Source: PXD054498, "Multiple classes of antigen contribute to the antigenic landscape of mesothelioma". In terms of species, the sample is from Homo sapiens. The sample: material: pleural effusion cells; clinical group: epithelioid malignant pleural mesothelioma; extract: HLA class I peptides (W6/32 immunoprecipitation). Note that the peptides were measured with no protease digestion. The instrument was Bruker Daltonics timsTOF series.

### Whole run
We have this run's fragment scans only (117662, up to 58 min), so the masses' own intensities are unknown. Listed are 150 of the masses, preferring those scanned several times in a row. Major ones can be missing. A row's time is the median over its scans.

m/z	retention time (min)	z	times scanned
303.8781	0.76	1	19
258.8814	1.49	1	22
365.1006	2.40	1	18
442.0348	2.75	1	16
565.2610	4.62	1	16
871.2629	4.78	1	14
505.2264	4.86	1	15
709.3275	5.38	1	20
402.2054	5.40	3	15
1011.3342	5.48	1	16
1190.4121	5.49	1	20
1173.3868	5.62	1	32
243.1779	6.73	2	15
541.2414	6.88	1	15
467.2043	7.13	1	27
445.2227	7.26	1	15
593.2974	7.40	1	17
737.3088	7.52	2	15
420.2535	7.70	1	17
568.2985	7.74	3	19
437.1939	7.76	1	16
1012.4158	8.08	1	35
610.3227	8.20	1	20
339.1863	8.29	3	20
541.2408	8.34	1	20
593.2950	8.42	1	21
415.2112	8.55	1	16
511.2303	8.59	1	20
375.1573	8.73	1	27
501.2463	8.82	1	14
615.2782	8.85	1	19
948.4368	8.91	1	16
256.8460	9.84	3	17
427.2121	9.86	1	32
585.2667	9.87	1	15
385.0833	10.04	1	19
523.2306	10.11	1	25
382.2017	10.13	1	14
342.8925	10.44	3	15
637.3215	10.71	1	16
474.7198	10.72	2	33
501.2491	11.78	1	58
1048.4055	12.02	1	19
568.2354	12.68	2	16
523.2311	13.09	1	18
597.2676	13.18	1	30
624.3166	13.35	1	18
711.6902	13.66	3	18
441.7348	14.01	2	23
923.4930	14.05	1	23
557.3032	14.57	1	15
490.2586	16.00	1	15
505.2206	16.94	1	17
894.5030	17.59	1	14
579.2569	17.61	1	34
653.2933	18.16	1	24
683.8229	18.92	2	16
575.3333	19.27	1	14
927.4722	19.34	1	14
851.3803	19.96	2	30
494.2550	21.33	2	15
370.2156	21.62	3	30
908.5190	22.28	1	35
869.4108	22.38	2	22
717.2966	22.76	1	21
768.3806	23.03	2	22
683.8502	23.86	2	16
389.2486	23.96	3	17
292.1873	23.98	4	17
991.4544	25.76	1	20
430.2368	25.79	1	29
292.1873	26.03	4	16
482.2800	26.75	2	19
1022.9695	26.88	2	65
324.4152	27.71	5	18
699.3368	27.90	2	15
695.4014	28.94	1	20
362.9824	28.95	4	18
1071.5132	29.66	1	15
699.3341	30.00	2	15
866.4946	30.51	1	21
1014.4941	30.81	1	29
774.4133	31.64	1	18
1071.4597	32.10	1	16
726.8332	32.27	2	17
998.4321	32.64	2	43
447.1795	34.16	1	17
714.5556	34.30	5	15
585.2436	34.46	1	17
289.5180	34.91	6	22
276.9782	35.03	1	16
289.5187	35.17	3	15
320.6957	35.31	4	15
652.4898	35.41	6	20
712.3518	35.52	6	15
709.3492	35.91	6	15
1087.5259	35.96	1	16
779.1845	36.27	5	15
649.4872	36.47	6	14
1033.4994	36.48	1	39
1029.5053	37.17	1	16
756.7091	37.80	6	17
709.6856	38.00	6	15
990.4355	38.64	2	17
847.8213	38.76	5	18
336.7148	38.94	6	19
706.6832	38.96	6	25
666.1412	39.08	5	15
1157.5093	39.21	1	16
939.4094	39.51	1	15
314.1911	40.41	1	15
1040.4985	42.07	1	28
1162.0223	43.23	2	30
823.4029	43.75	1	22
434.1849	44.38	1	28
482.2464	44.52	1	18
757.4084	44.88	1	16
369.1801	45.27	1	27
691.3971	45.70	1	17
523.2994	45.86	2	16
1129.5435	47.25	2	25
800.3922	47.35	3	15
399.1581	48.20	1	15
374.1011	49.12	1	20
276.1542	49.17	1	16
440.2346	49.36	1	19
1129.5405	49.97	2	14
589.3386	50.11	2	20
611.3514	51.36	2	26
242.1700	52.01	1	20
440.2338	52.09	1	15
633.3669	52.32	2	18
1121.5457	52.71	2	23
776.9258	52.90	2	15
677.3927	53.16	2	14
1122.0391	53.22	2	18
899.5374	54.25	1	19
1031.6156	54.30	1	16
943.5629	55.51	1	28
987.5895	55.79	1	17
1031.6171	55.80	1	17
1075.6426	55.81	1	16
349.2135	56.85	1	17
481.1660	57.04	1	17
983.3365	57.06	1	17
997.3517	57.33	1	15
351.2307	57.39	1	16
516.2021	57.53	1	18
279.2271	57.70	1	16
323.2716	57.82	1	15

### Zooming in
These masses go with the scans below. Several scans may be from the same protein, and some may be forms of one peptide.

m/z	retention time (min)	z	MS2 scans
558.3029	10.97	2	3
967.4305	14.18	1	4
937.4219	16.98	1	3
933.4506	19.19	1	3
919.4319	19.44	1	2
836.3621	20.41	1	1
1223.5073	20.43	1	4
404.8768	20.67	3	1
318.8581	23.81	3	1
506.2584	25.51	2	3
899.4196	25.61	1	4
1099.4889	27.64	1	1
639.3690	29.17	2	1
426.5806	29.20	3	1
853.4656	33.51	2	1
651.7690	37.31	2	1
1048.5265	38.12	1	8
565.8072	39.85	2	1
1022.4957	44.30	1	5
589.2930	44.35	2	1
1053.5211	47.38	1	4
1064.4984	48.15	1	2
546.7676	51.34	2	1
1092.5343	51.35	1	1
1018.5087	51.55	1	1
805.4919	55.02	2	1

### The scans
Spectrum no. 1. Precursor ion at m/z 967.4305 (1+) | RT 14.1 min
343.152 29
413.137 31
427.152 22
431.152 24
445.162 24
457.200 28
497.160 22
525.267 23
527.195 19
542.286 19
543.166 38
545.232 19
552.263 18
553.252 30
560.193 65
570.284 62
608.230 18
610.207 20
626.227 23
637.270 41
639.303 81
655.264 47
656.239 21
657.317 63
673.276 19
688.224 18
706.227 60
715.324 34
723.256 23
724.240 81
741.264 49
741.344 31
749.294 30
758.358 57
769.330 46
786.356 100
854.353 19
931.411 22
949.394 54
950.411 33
Explained peaks: {"y7": 741.264, "y8": 854.353, "b6": 570.284, "b7": 657.317, "b8": 786.356, "y6-H2O": 608.230, "y7-H2O": 723.256, "y7-NH3": 724.240, "b6-NH3": 553.252, "b7-H2O": 639.303, "b8-NH3": 769.330, "a6": 542.286, "a8": 758.358, "parent-NH3": 950.411}
Candidate sequences:
- IIDGGNSEY [99%]

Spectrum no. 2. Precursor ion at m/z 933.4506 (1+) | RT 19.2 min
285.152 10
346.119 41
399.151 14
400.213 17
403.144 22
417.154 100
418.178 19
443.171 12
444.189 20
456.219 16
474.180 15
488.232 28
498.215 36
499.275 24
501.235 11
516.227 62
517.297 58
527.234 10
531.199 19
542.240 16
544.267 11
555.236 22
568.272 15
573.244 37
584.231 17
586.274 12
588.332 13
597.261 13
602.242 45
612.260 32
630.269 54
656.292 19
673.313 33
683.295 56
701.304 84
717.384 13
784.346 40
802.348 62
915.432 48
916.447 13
Explained peaks: {"y6": 517.297, "y7": 588.332, "y8": 717.384, "b3": 346.119, "b4": 417.154, "b5": 516.227, "b6": 573.244, "b7": 630.269, "b8": 701.304, "b9": 802.348, "y5-H2O": 400.213, "y6-H2O": 499.275, "b5-H2O": 498.215, "b6-H2O": 555.236, "b7-H2O": 612.260, "b8-H2O": 683.295, "b9-H2O": 784.346, "a5": 488.232, "a8": 673.313, "parent-H2O": 915.432, "parent-NH3": 916.447, "int. AVGG": 285.152}
Candidate sequences:
- SEEAVGGATL [99%]

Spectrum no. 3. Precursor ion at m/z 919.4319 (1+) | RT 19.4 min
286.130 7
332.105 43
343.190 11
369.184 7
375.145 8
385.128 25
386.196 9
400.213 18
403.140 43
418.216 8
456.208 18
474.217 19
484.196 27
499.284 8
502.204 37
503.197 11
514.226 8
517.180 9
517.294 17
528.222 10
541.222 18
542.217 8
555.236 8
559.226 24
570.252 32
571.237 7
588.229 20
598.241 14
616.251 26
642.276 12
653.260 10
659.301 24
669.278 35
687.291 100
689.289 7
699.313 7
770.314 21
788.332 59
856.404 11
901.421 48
Explained peaks: {"y5": 418.216, "y6": 517.294, "b3": 332.105, "b4": 403.140, "b5": 502.204, "b6": 559.226, "b7": 616.251, "b8": 687.291, "b9": 788.332, "y4-H2O": 343.190, "y5-H2O": 400.213, "y6-H2O": 499.284, "b5-H2O": 484.196, "b6-H2O": 541.222, "b7-H2O": 598.241, "b8-H2O": 669.278, "b9-H2O": 770.314, "a4": 375.145, "a5": 474.217, "parent-H2O": 901.421, "b6-H2O iso1": 542.217}
Candidate sequences:
- SEDAVGGATL [99%]

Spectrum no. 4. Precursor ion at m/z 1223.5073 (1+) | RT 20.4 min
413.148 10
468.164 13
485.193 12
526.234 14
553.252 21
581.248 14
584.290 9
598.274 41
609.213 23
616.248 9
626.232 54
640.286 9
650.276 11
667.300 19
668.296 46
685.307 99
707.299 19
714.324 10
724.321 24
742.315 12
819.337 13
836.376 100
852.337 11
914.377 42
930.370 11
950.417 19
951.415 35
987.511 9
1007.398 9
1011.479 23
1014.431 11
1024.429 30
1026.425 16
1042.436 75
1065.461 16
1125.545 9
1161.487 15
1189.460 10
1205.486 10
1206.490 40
Explained peaks: {"y6": 626.232, "y8": 836.376, "y9": 950.417, "y10": 1065.461, "b5": 485.193, "b6": 598.274, "b7": 685.307, "b8": 742.315, "b10": 914.377, "b11": 1042.436, "y6-NH3": 609.213, "y8-NH3": 819.337, "b6-NH3": 581.248, "b7-H2O": 667.300, "b7-NH3": 668.296, "b8-H2O": 724.321, "b11-H2O": 1024.429, "a8": 714.324, "a11": 1014.431, "parent-H2O": 1205.486, "parent-NH3": 1206.490}
Candidate sequences:
- GTDNPLSGGDQY [99%]

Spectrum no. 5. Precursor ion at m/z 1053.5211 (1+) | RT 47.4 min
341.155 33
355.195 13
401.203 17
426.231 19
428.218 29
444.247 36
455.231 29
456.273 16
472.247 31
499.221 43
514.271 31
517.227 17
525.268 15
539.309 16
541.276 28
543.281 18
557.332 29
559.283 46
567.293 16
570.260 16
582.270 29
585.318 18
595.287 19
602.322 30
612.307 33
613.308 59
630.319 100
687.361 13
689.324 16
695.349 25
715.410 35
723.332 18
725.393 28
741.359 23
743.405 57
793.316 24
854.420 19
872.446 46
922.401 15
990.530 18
Explained peaks: {"y5": 582.270, "y6": 695.349, "b4": 472.247, "b5": 559.283, "b6": 630.319, "b7": 743.405, "b8": 872.446, "b5-H2O": 541.276, "b6-H2O": 612.307, "b7-H2O": 725.393, "b8-H2O": 854.420, "a6": 602.322, "a7": 715.410, "int. SALE": 401.203}
Candidate sequences:
- WTAISALEY [99%]

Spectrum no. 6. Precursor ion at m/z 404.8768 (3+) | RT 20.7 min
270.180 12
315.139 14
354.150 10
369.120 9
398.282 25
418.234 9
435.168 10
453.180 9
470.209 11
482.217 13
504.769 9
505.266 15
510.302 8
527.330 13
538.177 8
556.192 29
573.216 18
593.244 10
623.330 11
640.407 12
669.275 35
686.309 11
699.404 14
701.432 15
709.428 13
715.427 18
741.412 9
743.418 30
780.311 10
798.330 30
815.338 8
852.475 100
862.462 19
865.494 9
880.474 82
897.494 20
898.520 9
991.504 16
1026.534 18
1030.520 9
Explained peaks: {"y3": 470.209, "y4": 573.216, "y5": 686.309, "y6": 815.338, "b3": 398.282, "b4": 527.330, "b5": 640.407, "b6": 743.418, "b7": 880.474, "b8^2": 504.769, "y2-H2O": 315.139, "y3-NH3": 453.180, "y4-NH3": 556.192, "y5-NH3": 669.275, "y6-NH3": 798.330, "b4-NH3": 510.302, "b7-H2O": 862.462, "b8-NH3": 991.504, "a6": 715.427, "a7": 852.475, "int. LCH": 354.150, "int. LCHQ": 482.217}
Candidate sequences:
- RLKELCHQW [99%]

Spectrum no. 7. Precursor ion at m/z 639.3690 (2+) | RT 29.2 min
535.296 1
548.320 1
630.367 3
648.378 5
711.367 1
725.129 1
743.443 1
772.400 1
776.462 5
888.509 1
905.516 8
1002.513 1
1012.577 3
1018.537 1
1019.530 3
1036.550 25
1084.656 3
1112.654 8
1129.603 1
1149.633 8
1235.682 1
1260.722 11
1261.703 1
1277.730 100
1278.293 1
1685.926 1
Explained peaks: {"y4": 535.296, "y5": 648.378, "y6": 776.462, "y7": 905.516, "y8": 1036.550, "y9": 1149.633, "b5": 630.367, "b6": 743.443, "b9": 1112.654, "y8-H2O": 1018.537, "y8-NH3": 1019.530, "b9-NH3^2": 548.320, "a9": 1084.656, "parent": 1277.730}
Candidate sequences:
- KIMEKIRNVF [99%]

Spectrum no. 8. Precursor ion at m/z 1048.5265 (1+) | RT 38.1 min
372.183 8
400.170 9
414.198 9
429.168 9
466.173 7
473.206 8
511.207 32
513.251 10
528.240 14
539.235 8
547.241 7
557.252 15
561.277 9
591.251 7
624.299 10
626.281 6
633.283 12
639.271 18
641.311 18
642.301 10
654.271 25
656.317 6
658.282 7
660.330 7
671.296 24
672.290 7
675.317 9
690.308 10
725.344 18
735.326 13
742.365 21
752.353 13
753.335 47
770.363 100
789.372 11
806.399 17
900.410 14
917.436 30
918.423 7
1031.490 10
Explained peaks: {"y7": 806.399, "b5": 557.252, "b6": 671.296, "b7": 770.363, "b8": 917.436, "y6-H2O": 660.330, "y7-NH3": 789.372, "y8-NH3": 918.423, "b6-NH3": 654.271, "b7-H2O": 752.353, "b7-NH3": 753.335, "b8-NH3": 900.410, "a7": 742.365, "parent-NH3": 1031.490, "int. QGEN": 429.168, "b6 iso1": 672.290}
Candidate sequences:
- LEQGENVFL [99%]

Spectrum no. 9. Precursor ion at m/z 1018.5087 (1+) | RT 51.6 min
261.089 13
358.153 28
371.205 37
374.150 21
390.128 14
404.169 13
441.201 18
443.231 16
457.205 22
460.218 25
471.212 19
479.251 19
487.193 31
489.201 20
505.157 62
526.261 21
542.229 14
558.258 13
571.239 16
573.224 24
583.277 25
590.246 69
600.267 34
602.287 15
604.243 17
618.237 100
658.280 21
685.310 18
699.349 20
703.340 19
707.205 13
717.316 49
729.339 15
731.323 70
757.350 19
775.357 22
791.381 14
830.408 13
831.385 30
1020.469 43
Explained peaks: {"b2": 261.089, "b3": 390.128, "b4": 505.157, "b5": 618.237, "b6": 731.323, "a5": 590.246, "int. EDL": 358.153, "int. EEDL": 487.193}
Candidate sequences:
- MEEDLIVGL [99%]

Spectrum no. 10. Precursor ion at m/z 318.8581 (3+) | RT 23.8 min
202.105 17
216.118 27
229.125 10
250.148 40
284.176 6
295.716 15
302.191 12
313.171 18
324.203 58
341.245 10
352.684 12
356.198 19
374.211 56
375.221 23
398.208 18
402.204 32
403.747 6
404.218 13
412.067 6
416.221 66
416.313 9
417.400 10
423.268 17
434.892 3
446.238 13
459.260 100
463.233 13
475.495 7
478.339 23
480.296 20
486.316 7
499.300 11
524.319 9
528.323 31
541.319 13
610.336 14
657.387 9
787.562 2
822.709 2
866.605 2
Explained peaks: -
Candidate sequences: no confident match

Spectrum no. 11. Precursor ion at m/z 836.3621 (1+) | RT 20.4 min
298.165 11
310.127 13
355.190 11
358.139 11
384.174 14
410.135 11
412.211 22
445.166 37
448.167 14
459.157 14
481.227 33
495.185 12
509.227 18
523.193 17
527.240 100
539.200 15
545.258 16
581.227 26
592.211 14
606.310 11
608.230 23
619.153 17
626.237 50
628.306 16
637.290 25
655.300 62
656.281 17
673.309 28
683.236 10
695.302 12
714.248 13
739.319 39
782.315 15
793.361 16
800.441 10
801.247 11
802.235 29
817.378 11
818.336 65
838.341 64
Relative to scan 4, the neutral mass is about 387.15 Da lighter. Shared peaks include scan 4's y6. Moved by the same mass: that scan's b7 to 298.165 (b3 here), b10 to 527.240 (b6 here), b11 to 655.300 (b7 here).
Explained peaks: {"y2": 310.127, "y5": 539.200, "y6": 626.237, "y7": 739.319, "b3": 298.165, "b4": 355.190, "b5": 412.211, "b6": 527.240, "b7": 655.300, "y6-H2O": 608.230, "b6-H2O": 509.227, "b7-H2O": 637.290, "parent-H2O": 818.336}
Candidate sequences:
- PLSGGDQY [90%]

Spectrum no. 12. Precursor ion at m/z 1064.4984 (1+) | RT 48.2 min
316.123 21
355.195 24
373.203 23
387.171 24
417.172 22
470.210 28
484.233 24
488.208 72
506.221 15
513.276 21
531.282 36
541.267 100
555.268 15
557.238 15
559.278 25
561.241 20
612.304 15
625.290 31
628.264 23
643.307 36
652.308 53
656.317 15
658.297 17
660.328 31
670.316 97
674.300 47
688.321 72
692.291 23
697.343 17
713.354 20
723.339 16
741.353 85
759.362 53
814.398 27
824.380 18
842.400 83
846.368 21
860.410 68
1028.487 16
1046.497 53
Explained peaks: {"y4": 506.221, "y5": 692.291, "b4": 373.203, "b5": 559.278, "b6": 688.321, "b7": 759.362, "b8": 860.410, "y4-H2O": 488.208, "y5-H2O": 674.300, "y7-H2O": 846.368, "b4-H2O": 355.195, "b5-H2O": 541.267, "b6-H2O": 670.316, "b7-H2O": 741.353, "b8-H2O": 842.400, "a5": 531.282, "a6": 660.328, "parent-H2O": 1046.497, "int. WE": 316.123, "int. TWE": 417.172}
Candidate sequences:
- SLATWEATW [99%]

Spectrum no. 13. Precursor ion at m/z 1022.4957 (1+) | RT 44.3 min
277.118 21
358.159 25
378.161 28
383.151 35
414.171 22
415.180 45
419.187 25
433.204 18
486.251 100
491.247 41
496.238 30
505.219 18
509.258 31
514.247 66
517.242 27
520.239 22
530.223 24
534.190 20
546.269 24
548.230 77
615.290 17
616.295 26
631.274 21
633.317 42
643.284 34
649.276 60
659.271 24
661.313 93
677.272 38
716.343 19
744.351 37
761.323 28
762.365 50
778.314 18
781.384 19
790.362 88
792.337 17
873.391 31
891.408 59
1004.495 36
Explained peaks: {"y4": 509.258, "b3": 358.159, "b4": 415.180, "b5": 514.247, "b6": 661.313, "b7": 790.362, "b8": 891.408, "y4-H2O": 491.247, "y7-H2O": 762.365, "b5-H2O": 496.238, "b8-H2O": 873.391, "a5": 486.251, "a6": 633.317, "parent-H2O": 1004.495, "int. FE": 277.118, "int. FET": 378.161, "int. DGVF": 419.187, "int. GVFE": 433.204}
Candidate sequences:
- IEDGVFETL [99%]

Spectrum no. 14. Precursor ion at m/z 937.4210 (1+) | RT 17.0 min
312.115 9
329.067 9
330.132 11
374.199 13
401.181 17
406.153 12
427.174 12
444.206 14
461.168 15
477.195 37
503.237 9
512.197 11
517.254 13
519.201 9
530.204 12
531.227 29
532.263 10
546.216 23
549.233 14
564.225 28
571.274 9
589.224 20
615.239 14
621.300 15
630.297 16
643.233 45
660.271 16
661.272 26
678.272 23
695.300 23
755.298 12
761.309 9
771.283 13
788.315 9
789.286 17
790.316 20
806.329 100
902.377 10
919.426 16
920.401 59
Explained peaks: {"y3": 374.199, "y5": 532.263, "b3": 406.153, "b4": 477.195, "b5": 564.225, "b6": 678.272, "b7": 806.329, "y4-NH3": 444.206, "b5-H2O": 546.216, "b6-H2O": 660.271, "b7-H2O": 788.315, "b7-NH3": 789.286, "parent-H2O": 919.426, "parent-NH3": 920.401, "int. EEA-H2O": 312.115, "int. EEA": 330.132, "int. ASNQ": 401.181}
Candidate sequences:
- FEEASNQL [99%]

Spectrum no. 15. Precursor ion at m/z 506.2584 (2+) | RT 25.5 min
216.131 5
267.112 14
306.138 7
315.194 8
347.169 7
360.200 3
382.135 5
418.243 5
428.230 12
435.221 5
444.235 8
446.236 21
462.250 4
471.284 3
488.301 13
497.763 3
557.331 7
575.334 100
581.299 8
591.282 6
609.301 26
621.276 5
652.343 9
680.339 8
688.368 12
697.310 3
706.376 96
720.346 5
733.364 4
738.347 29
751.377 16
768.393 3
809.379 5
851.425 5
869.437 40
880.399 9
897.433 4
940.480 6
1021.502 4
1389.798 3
Explained peaks: {"y3": 360.200, "y4": 488.301, "y5": 575.334, "y6": 706.376, "y7": 869.437, "y7^2": 435.221, "y8": 940.480, "b3": 306.138, "b7": 751.377, "b8": 880.399, "y4-NH3": 471.284, "y5-H2O": 557.331, "y6-H2O": 688.368, "y7-H2O": 851.425, "b7-H2O": 733.364, "int. SK": 216.131, "int. SKV": 315.194, "int. MSK": 347.169, "int. YMS": 382.135, "int. SKVE": 444.235, "int. MSKV": 446.236}
Candidate sequences:
- AAYMSKVEL [90%]
- FTGRIMCAL [5%]
More than one peptide fits the precursor and some of the fragments.

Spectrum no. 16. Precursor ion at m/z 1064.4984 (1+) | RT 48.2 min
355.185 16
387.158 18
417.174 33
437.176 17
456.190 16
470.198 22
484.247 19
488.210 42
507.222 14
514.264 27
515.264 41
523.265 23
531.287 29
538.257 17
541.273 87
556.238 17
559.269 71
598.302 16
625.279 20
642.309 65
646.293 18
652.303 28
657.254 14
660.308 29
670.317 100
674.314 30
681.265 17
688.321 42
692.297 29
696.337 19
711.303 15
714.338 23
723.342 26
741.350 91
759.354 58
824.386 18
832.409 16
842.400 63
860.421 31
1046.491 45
Same precursor as scan 12 and at about the same time. Shared peaks include scan 12's b5, b6, b7, b8 and y5.
Explained peaks: {"y5": 692.297, "b5": 559.269, "b6": 688.321, "b7": 759.354, "b8": 860.421, "y4-H2O": 488.210, "b4-H2O": 355.185, "b5-H2O": 541.273, "b6-H2O": 670.317, "b7-H2O": 741.350, "b8-H2O": 842.400, "a5": 531.287, "a8": 832.409, "parent-H2O": 1046.491, "int. WEA": 387.158, "int. TWE": 417.174}
Candidate sequences:
- SLATWEATW [99%]

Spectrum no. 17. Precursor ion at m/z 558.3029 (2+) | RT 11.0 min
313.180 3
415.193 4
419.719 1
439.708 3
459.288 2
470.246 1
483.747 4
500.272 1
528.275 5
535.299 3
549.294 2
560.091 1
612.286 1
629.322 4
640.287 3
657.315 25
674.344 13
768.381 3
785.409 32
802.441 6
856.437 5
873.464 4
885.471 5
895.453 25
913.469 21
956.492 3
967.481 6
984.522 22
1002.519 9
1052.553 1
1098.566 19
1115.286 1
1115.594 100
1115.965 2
Explained peaks: {"y4": 459.288, "b3": 415.193, "b4": 528.275, "b5": 657.315, "b6": 785.409, "b7": 913.469, "b8": 984.522, "y3-H2O": 313.180, "b5-NH3": 640.287, "b6-NH3": 768.381, "b7-H2O": 895.453, "b8-NH3": 967.481, "b8-H2O^2": 483.747, "a5": 629.322, "a7": 885.471, "parent-H2O^2": 549.294, "parent": 1115.594, "int. EIEK": 500.272}
Candidate sequences:
- REEIEKQAL [99%]

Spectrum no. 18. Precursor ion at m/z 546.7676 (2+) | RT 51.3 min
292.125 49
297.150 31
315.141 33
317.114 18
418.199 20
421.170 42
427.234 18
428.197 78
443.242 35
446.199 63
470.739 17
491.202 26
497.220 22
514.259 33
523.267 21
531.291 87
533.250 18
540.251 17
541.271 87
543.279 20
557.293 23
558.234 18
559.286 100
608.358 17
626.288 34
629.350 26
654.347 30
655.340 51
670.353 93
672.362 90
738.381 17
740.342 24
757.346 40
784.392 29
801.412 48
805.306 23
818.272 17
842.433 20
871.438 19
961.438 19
Explained peaks: {"y2": 292.125, "y3": 421.170, "b4": 446.199, "b5": 559.286, "b6": 672.362, "b7": 801.412, "y8-H2O": 961.438, "b4-H2O": 428.197, "b5-H2O": 541.271, "b6-H2O": 654.347, "b6-NH3": 655.340, "b7-NH3": 784.392, "b8-NH3": 871.438, "a5": 531.291, "int. SLIE": 443.242}
Candidate sequences:
- IMNSLIESW [99%]

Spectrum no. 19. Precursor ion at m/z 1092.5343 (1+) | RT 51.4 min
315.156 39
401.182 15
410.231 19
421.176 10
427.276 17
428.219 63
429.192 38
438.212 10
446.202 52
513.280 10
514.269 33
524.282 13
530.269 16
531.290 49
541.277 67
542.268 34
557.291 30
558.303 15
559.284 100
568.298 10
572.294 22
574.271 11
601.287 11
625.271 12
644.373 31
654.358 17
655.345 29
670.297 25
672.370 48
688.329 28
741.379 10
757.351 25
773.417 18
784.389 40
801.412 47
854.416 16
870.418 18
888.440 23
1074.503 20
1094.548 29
The same neutral mass as scan 18, in a different charge state and at about the same time. Recurring here: scan 18's b4, b5, b6 and b7.
Explained peaks: {"b4": 446.202, "b5": 559.284, "b6": 672.370, "b7": 801.412, "b8": 888.440, "b5-H2O": 541.277, "b6-H2O": 654.358, "b6-NH3": 655.345, "b7-NH3": 784.389, "a5": 531.290, "a6": 644.373, "a7": 773.417}
Candidate sequences:
- IMNSLIESW [99%]

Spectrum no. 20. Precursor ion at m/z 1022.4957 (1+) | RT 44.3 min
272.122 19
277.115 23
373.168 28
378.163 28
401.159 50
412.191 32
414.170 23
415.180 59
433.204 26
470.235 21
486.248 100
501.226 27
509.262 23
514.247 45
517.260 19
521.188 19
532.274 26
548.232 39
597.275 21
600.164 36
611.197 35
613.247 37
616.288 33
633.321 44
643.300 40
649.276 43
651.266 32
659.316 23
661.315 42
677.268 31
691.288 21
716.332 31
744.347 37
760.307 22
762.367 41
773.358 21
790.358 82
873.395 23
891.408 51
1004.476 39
The same precursor as scan 13 and at about the same time. Shared peaks include scan 13's b4, b5, b6, b7, b8 and y4.
Explained peaks: {"y4": 509.262, "b4": 415.180, "b5": 514.247, "b6": 661.315, "b7": 790.358, "b8": 891.408, "y7-H2O": 762.367, "b6-H2O": 643.300, "b8-H2O": 873.395, "a5": 486.248, "a6": 633.321, "int. DGV": 272.122, "int. FET": 378.163, "int. EDGV": 401.159, "int. GVFE": 433.204}
Candidate sequences:
- IEDGVFETL [99%]

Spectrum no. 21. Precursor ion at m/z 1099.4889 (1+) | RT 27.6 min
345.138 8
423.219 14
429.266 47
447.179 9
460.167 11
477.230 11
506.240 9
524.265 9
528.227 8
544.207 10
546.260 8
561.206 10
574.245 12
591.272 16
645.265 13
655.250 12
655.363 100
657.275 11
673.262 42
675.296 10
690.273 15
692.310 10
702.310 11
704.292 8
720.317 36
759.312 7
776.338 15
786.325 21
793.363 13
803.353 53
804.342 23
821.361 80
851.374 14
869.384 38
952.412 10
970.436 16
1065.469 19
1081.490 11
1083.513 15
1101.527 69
Explained peaks: {"y8": 952.412, "b4": 477.230, "b5": 591.272, "b6": 720.317, "b7": 821.361, "b5-NH3": 574.245, "b6-H2O": 702.310, "b7-H2O": 803.353, "a6": 692.310, "a7": 793.363, "int. TNE": 345.138, "int. DTNE": 460.167}
Candidate sequences:
- FLDTNETPY [99%]

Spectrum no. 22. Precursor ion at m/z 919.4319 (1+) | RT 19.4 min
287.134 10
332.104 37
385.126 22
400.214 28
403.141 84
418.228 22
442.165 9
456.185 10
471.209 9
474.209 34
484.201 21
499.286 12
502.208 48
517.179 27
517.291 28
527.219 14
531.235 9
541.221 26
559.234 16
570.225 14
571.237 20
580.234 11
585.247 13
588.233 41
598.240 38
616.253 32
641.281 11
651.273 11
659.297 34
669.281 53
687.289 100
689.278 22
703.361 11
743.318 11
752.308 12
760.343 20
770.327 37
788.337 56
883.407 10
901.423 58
Same precursor as scan 3 and at about the same time. Shared peaks include scan 3's b3, b4, b5, b6, b7, b8, b9 and y6.
Explained peaks: {"y5": 418.228, "y6": 517.291, "y8": 703.361, "b3": 332.104, "b4": 403.141, "b5": 502.208, "b6": 559.234, "b7": 616.253, "b8": 687.289, "b9": 788.337, "y5-H2O": 400.214, "y6-H2O": 499.286, "b5-H2O": 484.201, "b6-H2O": 541.221, "b7-H2O": 598.240, "b8-H2O": 669.281, "b9-H2O": 770.327, "a5": 474.209, "a6": 531.235, "a8": 659.297, "a9": 760.343, "parent-H2O": 901.423, "int. GGAT": 287.134}
Candidate sequences:
- SEDAVGGATL [99%]

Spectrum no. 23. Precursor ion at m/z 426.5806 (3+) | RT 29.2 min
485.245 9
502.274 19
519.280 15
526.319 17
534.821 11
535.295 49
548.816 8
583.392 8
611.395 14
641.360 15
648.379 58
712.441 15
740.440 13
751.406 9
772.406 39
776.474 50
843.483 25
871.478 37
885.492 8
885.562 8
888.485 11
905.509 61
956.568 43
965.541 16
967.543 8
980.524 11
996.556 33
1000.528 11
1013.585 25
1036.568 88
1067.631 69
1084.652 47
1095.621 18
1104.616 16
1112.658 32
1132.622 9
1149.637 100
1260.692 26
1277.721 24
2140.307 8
The same neutral mass as scan 7, in a different charge state and at about the same time. Shared peaks include that scan's b9, y4, y5, y6, y7 and y9.
Explained peaks: {"y4": 535.295, "y5": 648.379, "y6": 776.474, "y7": 905.509, "y9": 1149.637, "b8": 1013.585, "b9": 1112.658, "y7-NH3": 888.485, "y9-NH3": 1132.622, "b4-NH3": 485.245, "b8-NH3": 996.556, "b9-NH3": 1095.621, "a9": 1084.652, "parent": 1277.721, "int. IMEK": 502.274}
Candidate sequences:
- KIMEKIRNVF [99%]

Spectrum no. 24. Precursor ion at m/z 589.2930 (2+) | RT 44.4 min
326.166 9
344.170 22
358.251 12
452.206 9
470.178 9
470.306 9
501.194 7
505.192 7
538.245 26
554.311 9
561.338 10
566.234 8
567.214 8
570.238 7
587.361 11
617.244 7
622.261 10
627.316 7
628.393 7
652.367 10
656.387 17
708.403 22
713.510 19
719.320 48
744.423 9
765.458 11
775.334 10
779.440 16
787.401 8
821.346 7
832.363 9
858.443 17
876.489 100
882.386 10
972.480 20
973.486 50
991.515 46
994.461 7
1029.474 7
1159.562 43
Explained peaks: {"y5": 561.338, "y6": 708.403, "y7": 779.440, "y8": 876.489, "y9": 991.515, "b5": 470.178, "b6": 617.244, "b8": 821.346, "y9-H2O": 973.486, "b10-NH3": 1029.474}
Candidate sequences:
- GEDPAFGFPKL [99%]

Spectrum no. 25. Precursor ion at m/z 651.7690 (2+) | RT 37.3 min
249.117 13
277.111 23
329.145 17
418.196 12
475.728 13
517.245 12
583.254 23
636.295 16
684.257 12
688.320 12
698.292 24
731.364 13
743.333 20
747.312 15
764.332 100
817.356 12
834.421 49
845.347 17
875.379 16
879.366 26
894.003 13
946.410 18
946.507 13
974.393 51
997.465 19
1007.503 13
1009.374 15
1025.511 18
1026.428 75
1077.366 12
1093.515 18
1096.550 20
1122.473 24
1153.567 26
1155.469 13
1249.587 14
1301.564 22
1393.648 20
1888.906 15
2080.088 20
Explained peaks: {"y2": 329.145, "y6": 764.332, "y7": 879.366, "y8": 1026.428, "y9": 1155.469, "b8": 974.393, "y6-NH3": 747.312, "a8": 946.410, "int. PHSNF": 583.254}
Candidate sequences:
- FEFDPHSNFY [99%]

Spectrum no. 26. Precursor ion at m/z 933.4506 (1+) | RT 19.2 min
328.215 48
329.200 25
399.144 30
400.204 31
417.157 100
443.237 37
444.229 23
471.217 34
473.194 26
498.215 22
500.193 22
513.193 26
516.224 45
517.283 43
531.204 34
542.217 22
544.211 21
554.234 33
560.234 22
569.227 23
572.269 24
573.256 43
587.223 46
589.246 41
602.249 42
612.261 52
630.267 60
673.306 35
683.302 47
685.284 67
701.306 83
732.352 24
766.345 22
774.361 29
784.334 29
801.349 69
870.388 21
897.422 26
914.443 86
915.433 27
Same precursor as scan 2 and at about the same time. Recurring here: that scan's b4, b5, b6, b7 and b8.
Explained peaks: {"y6": 517.283, "b4": 417.157, "b5": 516.224, "b6": 573.256, "b7": 630.267, "b8": 701.306, "b5-H2O": 498.215, "b7-H2O": 612.261, "b8-H2O": 683.302, "b9-H2O": 784.334, "a8": 673.306, "parent-H2O": 915.433}
Candidate sequences:
- SEEAVGGATL [99%]

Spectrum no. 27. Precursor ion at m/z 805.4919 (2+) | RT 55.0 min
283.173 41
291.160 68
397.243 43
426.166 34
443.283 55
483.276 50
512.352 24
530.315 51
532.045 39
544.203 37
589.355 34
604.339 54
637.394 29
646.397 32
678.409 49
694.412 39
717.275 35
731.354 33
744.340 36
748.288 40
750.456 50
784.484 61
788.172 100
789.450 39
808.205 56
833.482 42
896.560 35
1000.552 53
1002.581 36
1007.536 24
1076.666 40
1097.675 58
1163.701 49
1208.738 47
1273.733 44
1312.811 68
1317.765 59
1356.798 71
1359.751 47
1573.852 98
Explained peaks: -
Candidate sequences: none found

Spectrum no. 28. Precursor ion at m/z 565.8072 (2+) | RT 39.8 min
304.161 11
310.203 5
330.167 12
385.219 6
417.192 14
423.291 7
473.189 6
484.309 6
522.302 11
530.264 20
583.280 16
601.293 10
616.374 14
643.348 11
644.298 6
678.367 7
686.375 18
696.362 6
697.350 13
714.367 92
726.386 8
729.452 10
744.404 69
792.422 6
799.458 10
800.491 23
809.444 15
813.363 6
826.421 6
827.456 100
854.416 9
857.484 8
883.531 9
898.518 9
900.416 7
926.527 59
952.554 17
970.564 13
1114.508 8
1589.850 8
Explained peaks: {"y2": 304.161, "b3": 385.219, "b5": 601.293, "b6": 714.367, "b7": 827.456, "b8": 926.527, "b5-H2O": 583.280, "b6-H2O": 696.362, "b6-NH3": 697.350, "b7-H2O": 809.444, "a6": 686.375, "a7": 799.458, "a8": 898.518, "int. DTL": 330.167, "int. QQDT": 473.189}
Candidate sequences:
- KQQDTLIVW [99%]

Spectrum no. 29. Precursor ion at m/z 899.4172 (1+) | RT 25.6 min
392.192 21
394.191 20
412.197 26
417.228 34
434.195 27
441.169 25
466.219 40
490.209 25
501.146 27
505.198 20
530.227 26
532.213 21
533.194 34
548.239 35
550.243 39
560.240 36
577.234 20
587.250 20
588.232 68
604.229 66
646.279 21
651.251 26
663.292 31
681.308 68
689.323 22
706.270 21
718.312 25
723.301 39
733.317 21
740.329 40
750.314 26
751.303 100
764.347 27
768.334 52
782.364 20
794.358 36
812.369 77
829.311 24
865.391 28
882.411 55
Explained peaks: {"y5": 466.219, "y7": 681.308, "b4": 434.195, "b6": 548.239, "b8": 768.334, "y7-H2O": 663.292, "b6-H2O": 530.227, "b7-H2O": 587.250, "b7-NH3": 588.232, "b8-H2O": 750.314, "b8-NH3": 751.303, "a8": 740.329}
Candidate sequences:
- FANTGGGYL [99%]

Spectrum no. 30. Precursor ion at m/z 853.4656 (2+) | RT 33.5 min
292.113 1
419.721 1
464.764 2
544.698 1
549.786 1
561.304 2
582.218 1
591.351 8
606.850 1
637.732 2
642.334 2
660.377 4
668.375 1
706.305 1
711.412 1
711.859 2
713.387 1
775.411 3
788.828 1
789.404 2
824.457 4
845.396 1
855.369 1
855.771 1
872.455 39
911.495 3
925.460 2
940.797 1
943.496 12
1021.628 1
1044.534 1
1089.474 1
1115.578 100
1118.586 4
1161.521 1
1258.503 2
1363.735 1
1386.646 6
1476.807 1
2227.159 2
Explained peaks: -
Candidate sequences: no reliable match

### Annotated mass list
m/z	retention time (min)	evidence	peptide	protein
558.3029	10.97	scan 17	REEIEKQAL	LMO7
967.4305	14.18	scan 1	IIDGGNSEY	PGD
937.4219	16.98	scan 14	FEEASNQL	XRCC5
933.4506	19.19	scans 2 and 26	SEEAVGGATL	HDAC6
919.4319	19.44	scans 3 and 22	SEDAVGGATL	HDAC6
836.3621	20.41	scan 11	PLSGGDQY	XRCC5
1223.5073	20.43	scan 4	GTDNPLSGGDQY	XRCC5
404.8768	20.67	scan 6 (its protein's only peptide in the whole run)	RLKELCHQW	ZKSCAN1 (rests on one peptide)
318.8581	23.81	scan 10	unknown	-
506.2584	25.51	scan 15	AAYMSKVEL	KRT7 (or a close relative)
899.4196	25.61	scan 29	FANTGGGYL	SLFN11
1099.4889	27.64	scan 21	FLDTNETPY	XRCC5
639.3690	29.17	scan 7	KIMEKIRNVF	SLFN11 (or a close relative)
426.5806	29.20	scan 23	KIMEKIRNVF	SLFN11 (or a close relative)
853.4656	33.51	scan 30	unknown	-
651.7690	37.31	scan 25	FEFDPHSNFY	TLR8
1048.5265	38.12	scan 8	LEQGENVFL	C1QB
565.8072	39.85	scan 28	KQQDTLIVW	PPP4R3B (or a close relative)
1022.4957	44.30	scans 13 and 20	IEDGVFETL	TLR8
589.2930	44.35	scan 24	GEDPAFGFPKL	UBR2
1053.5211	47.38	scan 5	WTAISALEY	PGD
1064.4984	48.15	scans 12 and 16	SLATWEATW	LMO7
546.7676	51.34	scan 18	IMNSLIESW	UBR2
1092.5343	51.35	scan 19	IMNSLIESW	UBR2
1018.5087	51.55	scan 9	MEEDLIVGL	HDAC6
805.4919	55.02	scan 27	unknown	-

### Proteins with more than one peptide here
- Scans 1 and 5: 2 peptides of 6-phosphogluconate dehydrogenase, decarboxylating (PGD, P52209). These scans cover residues 98-106 and 266-274 of its 483 residues.
- Scans 2, 3, 9, 22 and 26: 3 peptides of Protein deacetylase HDAC6 (HDAC6, Q9UBN7). These scans cover residues 63-71, 967-976 and 981-990 of its 1215 residues.
- Scans 4, 11, 14 and 21: 4 peptides of X-ray repair cross-complementing protein 5 (XRCC5, P13010). These scans cover residues 63-74, 609-616 and 623-631 of its 732 residues.
- Scans 7, 23 and 29: 2 peptides of Schlafen family member 11 (SLFN11, Q7Z7L1). These scans cover residues 238-246 and 611-620 of its 901 residues. 1 of the peptides could also come from a close relative.
- Scans 12, 16 and 17: 2 peptides of LIM domain only protein 7 (LMO7, Q8WWI1). These scans cover residues 763-771 and 1295-1303 of its 1683 residues.
- Scans 13, 20 and 25: 2 peptides of Toll-like receptor 8 (TLR8, Q9NR97). These scans cover residues 192-200 and 459-468 of its 1041 residues.
- Scans 18, 19 and 24: 2 peptides of E3 ubiquitin-protein ligase UBR2 (UBR2, Q8IWV8). These scans cover residues 79-89 and 1566-1574 of its 1755 residues.